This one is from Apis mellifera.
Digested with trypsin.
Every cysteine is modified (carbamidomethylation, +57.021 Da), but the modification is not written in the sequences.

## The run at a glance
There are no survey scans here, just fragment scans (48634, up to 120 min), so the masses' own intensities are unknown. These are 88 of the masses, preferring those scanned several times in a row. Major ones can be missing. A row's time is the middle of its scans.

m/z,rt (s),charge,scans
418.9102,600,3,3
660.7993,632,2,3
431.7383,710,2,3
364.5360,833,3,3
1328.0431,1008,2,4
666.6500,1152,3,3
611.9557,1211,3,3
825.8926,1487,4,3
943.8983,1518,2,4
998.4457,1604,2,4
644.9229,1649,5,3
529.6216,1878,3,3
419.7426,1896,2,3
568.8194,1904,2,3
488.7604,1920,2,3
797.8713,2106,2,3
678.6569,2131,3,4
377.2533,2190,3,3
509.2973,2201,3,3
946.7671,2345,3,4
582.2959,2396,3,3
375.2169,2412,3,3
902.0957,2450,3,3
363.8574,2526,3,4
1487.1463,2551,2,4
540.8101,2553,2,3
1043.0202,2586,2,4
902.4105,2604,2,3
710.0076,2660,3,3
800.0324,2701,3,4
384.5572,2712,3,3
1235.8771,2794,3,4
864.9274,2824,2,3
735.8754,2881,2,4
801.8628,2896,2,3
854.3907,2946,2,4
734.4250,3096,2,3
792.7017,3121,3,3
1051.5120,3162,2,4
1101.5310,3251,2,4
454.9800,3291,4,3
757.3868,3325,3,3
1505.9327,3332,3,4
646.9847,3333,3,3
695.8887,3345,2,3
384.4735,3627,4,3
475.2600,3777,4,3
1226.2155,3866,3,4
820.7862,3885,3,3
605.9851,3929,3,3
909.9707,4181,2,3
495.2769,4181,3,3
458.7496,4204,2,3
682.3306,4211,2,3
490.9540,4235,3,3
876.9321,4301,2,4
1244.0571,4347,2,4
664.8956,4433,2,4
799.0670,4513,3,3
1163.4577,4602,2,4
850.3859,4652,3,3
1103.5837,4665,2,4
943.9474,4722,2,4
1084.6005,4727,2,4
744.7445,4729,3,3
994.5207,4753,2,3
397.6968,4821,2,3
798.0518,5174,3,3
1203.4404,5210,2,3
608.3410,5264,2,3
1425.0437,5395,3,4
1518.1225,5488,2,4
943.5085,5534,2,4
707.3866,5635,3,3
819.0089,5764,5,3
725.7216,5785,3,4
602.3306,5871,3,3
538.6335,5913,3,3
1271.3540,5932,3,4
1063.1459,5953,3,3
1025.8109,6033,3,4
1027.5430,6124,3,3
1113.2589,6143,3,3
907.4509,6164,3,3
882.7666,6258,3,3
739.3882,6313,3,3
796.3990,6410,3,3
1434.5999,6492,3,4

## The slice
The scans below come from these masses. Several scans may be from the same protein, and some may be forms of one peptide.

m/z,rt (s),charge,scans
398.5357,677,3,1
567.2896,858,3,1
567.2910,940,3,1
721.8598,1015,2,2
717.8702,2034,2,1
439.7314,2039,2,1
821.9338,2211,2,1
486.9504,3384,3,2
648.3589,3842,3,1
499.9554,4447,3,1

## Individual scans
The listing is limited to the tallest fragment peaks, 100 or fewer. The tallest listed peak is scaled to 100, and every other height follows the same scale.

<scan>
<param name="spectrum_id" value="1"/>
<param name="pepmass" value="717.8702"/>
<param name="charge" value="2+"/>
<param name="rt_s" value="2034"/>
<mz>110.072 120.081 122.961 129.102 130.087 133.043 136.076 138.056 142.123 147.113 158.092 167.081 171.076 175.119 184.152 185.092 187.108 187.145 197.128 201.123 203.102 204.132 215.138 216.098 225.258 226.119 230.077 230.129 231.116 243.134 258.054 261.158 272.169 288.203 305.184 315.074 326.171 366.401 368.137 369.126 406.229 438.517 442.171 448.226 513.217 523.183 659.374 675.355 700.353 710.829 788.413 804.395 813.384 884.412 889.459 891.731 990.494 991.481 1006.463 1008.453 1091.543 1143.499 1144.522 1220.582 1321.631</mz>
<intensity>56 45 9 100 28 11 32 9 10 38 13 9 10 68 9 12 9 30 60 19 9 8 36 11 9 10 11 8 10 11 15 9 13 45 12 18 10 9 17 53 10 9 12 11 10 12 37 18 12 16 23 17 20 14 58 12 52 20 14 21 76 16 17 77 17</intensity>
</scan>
Annotation: y1-NH3 = 158.09, y1 = 175.12, internal TT-H2O = 185.09, a2 = 187.15, b2-H2O = 197.13, internal TT = 203.10, b2 = 215.14, internal EI = 243.13, y2 = 288.20, b3-H2O = 326.17, y5 = 659.37, y6 = 788.41, b8 = 889.46, y8 = 990.49, y9 = 1091.54, y10 = 1220.58, y11 = 1321.63
Interpretation: ITETTTEIEELR
Probability: 0.99
Close rivals: nothing close
Likely interfering peptide: QFNCAFMETSAK, 2+, precursor 717.31. Ions: y1 = 147.11, y3 = 305.18, y4 = 406.23, y7 = 813.38, y8 = 884.41

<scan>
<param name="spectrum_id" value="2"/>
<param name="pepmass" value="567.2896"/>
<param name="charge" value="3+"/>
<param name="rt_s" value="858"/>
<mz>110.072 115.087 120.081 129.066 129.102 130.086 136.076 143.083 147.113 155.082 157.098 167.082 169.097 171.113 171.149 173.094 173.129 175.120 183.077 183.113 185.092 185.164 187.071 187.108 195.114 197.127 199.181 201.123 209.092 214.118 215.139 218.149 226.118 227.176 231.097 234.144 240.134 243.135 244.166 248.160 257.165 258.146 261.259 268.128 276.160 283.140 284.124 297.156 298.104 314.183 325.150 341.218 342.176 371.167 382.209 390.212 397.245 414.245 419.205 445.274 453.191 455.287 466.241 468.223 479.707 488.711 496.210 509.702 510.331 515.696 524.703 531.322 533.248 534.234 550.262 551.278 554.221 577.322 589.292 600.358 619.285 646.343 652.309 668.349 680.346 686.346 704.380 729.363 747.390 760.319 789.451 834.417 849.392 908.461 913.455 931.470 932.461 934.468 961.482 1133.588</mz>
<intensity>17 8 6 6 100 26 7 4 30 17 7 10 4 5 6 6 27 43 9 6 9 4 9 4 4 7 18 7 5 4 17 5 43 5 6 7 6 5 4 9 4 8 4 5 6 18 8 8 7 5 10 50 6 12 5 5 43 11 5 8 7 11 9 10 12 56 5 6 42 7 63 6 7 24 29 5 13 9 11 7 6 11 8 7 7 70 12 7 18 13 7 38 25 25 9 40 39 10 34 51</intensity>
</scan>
Annotation: y1-H2O = 129.10, y1-NH3 = 130.09, y1 = 147.11, b2-H2O = 240.13, b2 = 258.15, y2 = 276.16, b5-H2O++ = 283.14, y8++ = 466.24, b4-H2O = 468.22, y4 = 533.25, y5 = 646.34, b6-H2O = 652.31, y6 = 747.39, y7 = 834.42, y8-H2O = 913.46, y8 = 931.47
Interpretation: EKNNPSVPSTIQEEK
Probability: 0.99
Close rivals: nothing close

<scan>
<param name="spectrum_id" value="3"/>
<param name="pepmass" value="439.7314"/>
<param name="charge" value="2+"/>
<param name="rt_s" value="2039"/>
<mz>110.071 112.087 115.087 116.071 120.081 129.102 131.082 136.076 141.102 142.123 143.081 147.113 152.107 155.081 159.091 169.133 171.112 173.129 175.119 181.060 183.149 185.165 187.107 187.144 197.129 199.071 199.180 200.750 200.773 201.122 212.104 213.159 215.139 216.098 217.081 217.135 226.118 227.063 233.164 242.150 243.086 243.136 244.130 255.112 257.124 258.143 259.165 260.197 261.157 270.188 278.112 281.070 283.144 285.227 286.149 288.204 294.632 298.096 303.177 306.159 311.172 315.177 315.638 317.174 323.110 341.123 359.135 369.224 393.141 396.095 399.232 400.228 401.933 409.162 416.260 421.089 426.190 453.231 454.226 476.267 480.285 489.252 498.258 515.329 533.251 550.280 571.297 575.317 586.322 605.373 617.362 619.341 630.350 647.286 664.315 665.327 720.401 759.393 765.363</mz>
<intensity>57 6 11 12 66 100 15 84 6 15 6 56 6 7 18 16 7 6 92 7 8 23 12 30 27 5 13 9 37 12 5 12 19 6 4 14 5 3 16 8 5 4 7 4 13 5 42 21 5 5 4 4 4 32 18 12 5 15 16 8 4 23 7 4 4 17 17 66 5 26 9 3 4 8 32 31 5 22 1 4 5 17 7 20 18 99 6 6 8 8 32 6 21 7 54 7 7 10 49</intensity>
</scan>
Annotation: immonium R-NH3 = 112.09, immonium F = 120.08, y1 = 175.12, a2 = 187.14, b2-H2O = 197.13, b2 = 215.14, y2 = 306.16, b3-H2O = 311.17, y3 = 453.23, y4-NH3 = 533.25, y4 = 550.28, y6 = 765.36
Interpretation: LTNPFMR
Probability: 0.99
Close rivals: nothing close

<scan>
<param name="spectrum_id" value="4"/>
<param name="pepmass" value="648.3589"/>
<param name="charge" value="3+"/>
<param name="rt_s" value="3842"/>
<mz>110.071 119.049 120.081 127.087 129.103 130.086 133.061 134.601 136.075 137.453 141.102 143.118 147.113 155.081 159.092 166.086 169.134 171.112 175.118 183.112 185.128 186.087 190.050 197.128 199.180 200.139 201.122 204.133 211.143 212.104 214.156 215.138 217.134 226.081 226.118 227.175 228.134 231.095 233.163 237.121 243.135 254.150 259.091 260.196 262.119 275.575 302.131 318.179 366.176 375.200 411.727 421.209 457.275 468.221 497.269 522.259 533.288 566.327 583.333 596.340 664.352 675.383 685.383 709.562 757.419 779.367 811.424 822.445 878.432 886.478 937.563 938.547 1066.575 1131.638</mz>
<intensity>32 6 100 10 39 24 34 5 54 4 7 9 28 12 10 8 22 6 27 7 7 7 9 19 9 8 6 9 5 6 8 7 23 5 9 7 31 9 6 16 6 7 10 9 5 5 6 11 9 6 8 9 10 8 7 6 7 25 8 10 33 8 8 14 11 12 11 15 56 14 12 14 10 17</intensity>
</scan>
Annotation: immonium H = 110.07, y1-H2O = 129.10, y1-NH3 = 130.09, y1 = 147.11, y2 = 204.13, a2 = 231.10, b2 = 259.09, y8++ = 411.73, y5 = 457.28, y11++ = 566.33, y7 = 685.38, y8 = 822.45, y11 = 1131.64
Interpretation: EELNAVGVPVIHDLPGVGK
Probability: 0.90
Close rivals: nothing close

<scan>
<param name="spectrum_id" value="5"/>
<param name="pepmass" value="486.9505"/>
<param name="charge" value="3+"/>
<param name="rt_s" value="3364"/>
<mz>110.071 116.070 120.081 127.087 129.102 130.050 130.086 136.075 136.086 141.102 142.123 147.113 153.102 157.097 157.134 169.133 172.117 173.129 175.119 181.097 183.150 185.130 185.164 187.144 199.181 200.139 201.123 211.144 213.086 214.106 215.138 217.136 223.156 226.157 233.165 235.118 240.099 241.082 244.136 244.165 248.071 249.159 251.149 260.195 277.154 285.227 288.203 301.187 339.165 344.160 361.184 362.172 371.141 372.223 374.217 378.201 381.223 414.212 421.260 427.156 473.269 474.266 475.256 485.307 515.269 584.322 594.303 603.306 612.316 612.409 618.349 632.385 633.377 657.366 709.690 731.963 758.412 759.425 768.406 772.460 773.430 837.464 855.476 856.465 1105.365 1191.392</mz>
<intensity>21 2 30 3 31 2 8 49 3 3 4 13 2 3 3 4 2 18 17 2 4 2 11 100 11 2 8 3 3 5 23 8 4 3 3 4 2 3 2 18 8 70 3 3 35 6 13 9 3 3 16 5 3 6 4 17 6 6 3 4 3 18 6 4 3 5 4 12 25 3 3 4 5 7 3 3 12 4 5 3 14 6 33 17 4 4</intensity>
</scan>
Annotation: immonium H = 110.07, y1-H2O = 129.10, y1-NH3 = 130.09, immonium Y = 136.08, y1 = 147.11, a2 = 187.14, b2 = 215.14, y2 = 244.17, internal PTY-H2O = 344.16, internal PTY = 362.17, b3 = 378.20, y3 = 381.22, internal YLH = 414.21, b4-H2O = 473.27, internal IPTY = 475.26, internal PTYLH = 612.32, y5 = 657.37, y6 = 758.41, y7-H2O = 837.46, y7 = 855.48
Interpretation: TIYIIPTYLHPK
Probability: 0.99
Close rivals: nothing close

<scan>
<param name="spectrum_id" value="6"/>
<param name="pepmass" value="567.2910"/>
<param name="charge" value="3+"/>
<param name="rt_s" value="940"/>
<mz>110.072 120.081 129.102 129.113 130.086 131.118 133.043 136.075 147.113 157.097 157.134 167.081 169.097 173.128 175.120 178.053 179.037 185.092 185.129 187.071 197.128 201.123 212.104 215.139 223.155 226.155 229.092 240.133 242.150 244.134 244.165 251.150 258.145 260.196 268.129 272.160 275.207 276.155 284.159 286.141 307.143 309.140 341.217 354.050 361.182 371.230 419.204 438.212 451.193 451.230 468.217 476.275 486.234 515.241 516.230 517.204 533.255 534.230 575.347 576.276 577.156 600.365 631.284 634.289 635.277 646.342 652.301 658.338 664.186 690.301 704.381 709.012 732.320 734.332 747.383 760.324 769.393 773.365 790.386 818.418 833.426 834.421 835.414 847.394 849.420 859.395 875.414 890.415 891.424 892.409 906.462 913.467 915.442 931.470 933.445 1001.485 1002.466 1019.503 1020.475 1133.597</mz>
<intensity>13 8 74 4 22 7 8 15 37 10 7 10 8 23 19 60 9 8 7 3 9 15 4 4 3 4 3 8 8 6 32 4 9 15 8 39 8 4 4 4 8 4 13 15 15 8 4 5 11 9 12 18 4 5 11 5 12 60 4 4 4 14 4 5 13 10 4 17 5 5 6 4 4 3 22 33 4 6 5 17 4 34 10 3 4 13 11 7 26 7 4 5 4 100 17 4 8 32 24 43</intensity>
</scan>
The same precursor as scan 2. Shared peaks include that scan's b2, y1, y2, y4, y5, y6, y7 and y8.
Annotation: y1-H2O = 129.10, y1-NH3 = 130.09, y1 = 147.11, b2-H2O = 240.13, b2 = 258.15, internal PST-H2O = 268.13, y2 = 276.16, internal PSV = 284.16, internal PST = 286.14, b4-H2O = 468.22, b4 = 486.23, y4-H2O = 515.24, y4-NH3 = 516.23, y4 = 533.26, y5 = 646.34, b6-H2O = 652.30, y6 = 747.38, b7 = 769.39, y7 = 834.42, b8-NH3 = 849.42, y8-H2O = 913.47, y8 = 931.47
Interpretation: EKNNPSVPSTIQEEK
Probability: 0.99
Close rivals: nothing close

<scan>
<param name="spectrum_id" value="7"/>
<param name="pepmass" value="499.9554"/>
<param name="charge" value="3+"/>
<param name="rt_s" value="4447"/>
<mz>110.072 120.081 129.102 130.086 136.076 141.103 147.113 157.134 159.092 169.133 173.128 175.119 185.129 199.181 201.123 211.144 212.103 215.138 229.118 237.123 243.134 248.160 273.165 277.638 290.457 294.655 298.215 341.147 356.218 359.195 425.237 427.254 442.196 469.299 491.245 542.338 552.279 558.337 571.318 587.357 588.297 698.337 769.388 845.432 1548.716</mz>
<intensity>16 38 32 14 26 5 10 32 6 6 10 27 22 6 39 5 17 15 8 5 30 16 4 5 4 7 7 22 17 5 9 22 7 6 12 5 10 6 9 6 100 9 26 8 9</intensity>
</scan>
Annotation: y1-H2O = 129.10, y1-NH3 = 130.09, y1 = 147.11, a2 = 157.13, b2 = 185.13, y4-H2O++ = 237.12, y2 = 248.16, y5++ = 294.66, b3 = 298.22, internal PNE = 341.15, internal LIE = 356.22, y3-H2O = 359.20, b4 = 427.25, internal PNET = 442.20, internal LIEI = 469.30, y4 = 491.25, y5 = 588.30, y8 = 845.43
Interpretation: ALIEILGSLPNETK
Probability: 0.99
Close rivals: nothing close

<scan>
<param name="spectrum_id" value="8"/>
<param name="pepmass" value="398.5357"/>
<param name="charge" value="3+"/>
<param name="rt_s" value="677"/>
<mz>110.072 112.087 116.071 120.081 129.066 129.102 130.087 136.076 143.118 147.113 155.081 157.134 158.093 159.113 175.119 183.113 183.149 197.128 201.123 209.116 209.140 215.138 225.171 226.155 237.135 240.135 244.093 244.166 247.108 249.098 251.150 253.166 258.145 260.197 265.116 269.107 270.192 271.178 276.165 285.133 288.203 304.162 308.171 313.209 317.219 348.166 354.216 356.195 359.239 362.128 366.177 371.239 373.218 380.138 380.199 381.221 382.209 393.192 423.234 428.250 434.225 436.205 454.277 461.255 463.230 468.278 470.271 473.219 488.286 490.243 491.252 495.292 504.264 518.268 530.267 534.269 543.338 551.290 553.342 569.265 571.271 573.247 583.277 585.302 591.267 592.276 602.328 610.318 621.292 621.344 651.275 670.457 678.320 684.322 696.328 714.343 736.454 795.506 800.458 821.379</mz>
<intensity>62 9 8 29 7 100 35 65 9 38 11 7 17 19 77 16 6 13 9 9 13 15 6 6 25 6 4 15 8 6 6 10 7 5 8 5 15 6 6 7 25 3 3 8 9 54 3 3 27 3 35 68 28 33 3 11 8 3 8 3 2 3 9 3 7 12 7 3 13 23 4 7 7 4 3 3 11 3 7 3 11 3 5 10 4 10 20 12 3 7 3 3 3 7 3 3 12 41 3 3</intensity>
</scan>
Annotation: immonium H = 110.07, immonium R-NH3 = 112.09, y1-NH3 = 158.09, y1 = 175.12, a2 = 209.14, b2 = 237.14, y2-H2O = 270.19, y2-NH3 = 271.18, y2 = 288.20, b3-H2O = 348.17, y3 = 359.24, b3 = 366.18, b4 = 463.23, y4-H2O = 470.27, y4 = 488.29, y5-NH3 = 585.30, b5 = 592.28, y5 = 602.33, y6-NH3 = 714.34
Interpretation: HVEPENEAIR
Probability: 0.99
Close rivals: nothing close

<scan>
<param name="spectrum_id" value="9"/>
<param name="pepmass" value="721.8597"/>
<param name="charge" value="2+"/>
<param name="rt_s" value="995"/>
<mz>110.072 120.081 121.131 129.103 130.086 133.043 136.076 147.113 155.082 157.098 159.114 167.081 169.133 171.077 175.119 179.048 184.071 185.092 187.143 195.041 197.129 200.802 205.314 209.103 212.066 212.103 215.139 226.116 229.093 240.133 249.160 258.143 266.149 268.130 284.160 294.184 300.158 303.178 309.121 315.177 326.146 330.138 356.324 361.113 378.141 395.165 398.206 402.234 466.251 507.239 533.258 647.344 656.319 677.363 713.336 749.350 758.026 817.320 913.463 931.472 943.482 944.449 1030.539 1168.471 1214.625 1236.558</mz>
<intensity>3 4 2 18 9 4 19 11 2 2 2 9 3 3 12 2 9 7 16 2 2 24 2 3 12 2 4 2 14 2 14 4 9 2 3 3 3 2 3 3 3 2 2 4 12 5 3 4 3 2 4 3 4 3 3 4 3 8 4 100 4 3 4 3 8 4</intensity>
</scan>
Compared with scan 2, this peptide measures about 257.14 Da lighter. The peaks in common include scan 2's y1, y4 and y8.
Annotation: y1-H2O = 129.10, y1-NH3 = 130.09, y1 = 147.11, internal PS-CO = 157.10, internal PS-H2O = 167.08, internal VP-CO = 169.13, internal PS = 185.09, internal TI-CO = 187.14, internal VP = 197.13, b2-NH3 = 212.07, internal NP = 212.10, internal TI = 215.14, b2 = 229.09, y2-H2O = 258.14, internal PSV-H2O = 266.15, internal PSV = 284.16, b3-NH3 = 309.12, b3 = 326.15, b4-H2O = 395.17, internal NPSV = 398.21, y4 = 533.26, y12-NH3++ = 656.32, y8-H2O = 913.46, y8 = 931.47, y9 = 1030.54, y11 = 1214.63
Interpretation: NNPSVPSTIQEEK
Probability: 0.99
Close rivals: nothing close

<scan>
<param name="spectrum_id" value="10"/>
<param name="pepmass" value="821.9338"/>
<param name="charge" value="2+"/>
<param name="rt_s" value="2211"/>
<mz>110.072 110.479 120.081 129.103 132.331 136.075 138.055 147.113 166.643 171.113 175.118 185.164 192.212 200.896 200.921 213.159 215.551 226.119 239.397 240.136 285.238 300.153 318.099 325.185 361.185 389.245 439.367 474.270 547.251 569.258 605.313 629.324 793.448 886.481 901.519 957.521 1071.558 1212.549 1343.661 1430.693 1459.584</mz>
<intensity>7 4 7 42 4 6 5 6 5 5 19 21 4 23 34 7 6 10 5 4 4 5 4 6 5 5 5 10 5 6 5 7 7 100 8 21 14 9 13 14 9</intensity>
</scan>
Annotation: internal IG = 171.11, y1 = 175.12, a2 = 185.16, b2 = 213.16, internal APA = 240.14, internal IGE = 300.15, y3 = 361.19, y4 = 474.27, y5 = 605.31, y8 = 886.48, y9 = 957.52, y10 = 1071.56, y13 = 1343.66, y14 = 1430.69
Interpretation: VISGNTNAPAIMIGER
Probability: 0.99
Close rivals: nothing close

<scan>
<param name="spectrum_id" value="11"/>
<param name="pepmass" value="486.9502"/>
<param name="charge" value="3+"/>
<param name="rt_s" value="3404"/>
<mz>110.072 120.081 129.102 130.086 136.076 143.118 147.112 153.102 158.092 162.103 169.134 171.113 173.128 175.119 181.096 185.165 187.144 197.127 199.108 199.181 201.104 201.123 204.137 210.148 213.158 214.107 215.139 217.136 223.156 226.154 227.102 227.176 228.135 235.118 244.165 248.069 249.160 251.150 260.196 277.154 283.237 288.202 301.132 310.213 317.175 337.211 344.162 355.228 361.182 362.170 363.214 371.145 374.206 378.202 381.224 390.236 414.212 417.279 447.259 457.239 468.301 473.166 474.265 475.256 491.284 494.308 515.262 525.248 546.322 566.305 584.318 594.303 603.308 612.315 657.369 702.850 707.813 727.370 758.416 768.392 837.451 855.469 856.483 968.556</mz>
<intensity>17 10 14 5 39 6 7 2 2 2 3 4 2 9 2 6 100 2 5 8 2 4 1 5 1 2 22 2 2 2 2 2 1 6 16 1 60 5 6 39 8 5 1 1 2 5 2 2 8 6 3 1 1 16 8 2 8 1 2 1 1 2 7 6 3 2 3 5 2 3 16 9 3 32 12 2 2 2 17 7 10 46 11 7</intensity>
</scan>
The same precursor as scan 5. Recurring here: scan 5's b2, b3, y1, y2, y3, y5, y6 and y7.
Annotation: immonium H = 110.07, y1-H2O = 129.10, y1-NH3 = 130.09, immonium Y = 136.08, y1 = 147.11, internal PT-CO = 171.11, internal PT-H2O = 181.10, a2 = 187.14, b2-H2O = 197.13, internal PT = 199.11, internal II-CO = 199.18, b2 = 215.14, internal LH-CO = 223.16, y2-H2O = 226.15, internal II = 227.18, internal HP = 235.12, y2 = 244.17, internal IY-CO = 249.16, internal LH = 251.15, internal IY = 277.15, internal PTY-H2O = 344.16, internal PTY = 362.17, y3-H2O = 363.21, b3 = 378.20, y3 = 381.22, internal IYI = 390.24, internal YLH = 414.21, internal IPTY = 475.26, b4 = 491.28, y4 = 494.31, internal TYLH = 515.26, internal PTYLH = 612.32, y5 = 657.37, y6 = 758.42, y7-H2O = 837.45, y7 = 855.47, y8 = 968.56
Interpretation: TIYIIPTYLHPK
Probability: 0.99
Close rivals: nothing close

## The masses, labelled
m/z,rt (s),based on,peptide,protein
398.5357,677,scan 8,HVEPENEAIR,hydroxyacylglutathione hydrolase (A0A7M7IIU4)
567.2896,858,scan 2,EKNNPSVPSTIQEEK,hydroxyacylglutathione hydrolase (A0A7M7IIU4)
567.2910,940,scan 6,EKNNPSVPSTIQEEK,hydroxyacylglutathione hydrolase (A0A7M7IIU4)
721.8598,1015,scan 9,NNPSVPSTIQEEK,hydroxyacylglutathione hydrolase (A0A7M7IIU4)
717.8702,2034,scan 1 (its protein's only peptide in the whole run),ITETTTEIEELR,RUN and FYVE domain-containing protein 2 isoform X4 (A0A7M7IJM2) (rests on one peptide)
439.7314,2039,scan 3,LTNPFMR,hydroxyacylglutathione hydrolase (A0A7M7IIU4)
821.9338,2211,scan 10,VISGNTNAPAIMIGER,"Glucose dehydrogenase [FAD, quinone] isoform X1 (A0A7M7MLH7)"
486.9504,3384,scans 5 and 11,TIYIIPTYLHPK,"Glucose dehydrogenase [FAD, quinone] isoform X1 (A0A7M7MLH7)"
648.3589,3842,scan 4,EELNAVGVPVIHDLPGVGK,"Glucose dehydrogenase [FAD, quinone] isoform X1 (A0A7M7MLH7)"
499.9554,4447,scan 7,ALIEILGSLPNETK,hydroxyacylglutathione hydrolase (A0A7M7IIU4)

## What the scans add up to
- Scans 2, 3, 6, 7, 8 and 9: 5 peptides of hydroxyacylglutathione hydrolase (LOC552568, A0A7M7IIU4). These scans cover residues 460-473, 490-499 and 510-531 of its 562 residues.
- Scans 4, 5, 10 and 11: 3 peptides of Glucose dehydrogenase [FAD, quinone] isoform X1 (LOC100576547, A0A7M7MLH7). These scans cover residues 333-351, 441-452 and 579-594 of its 605 residues.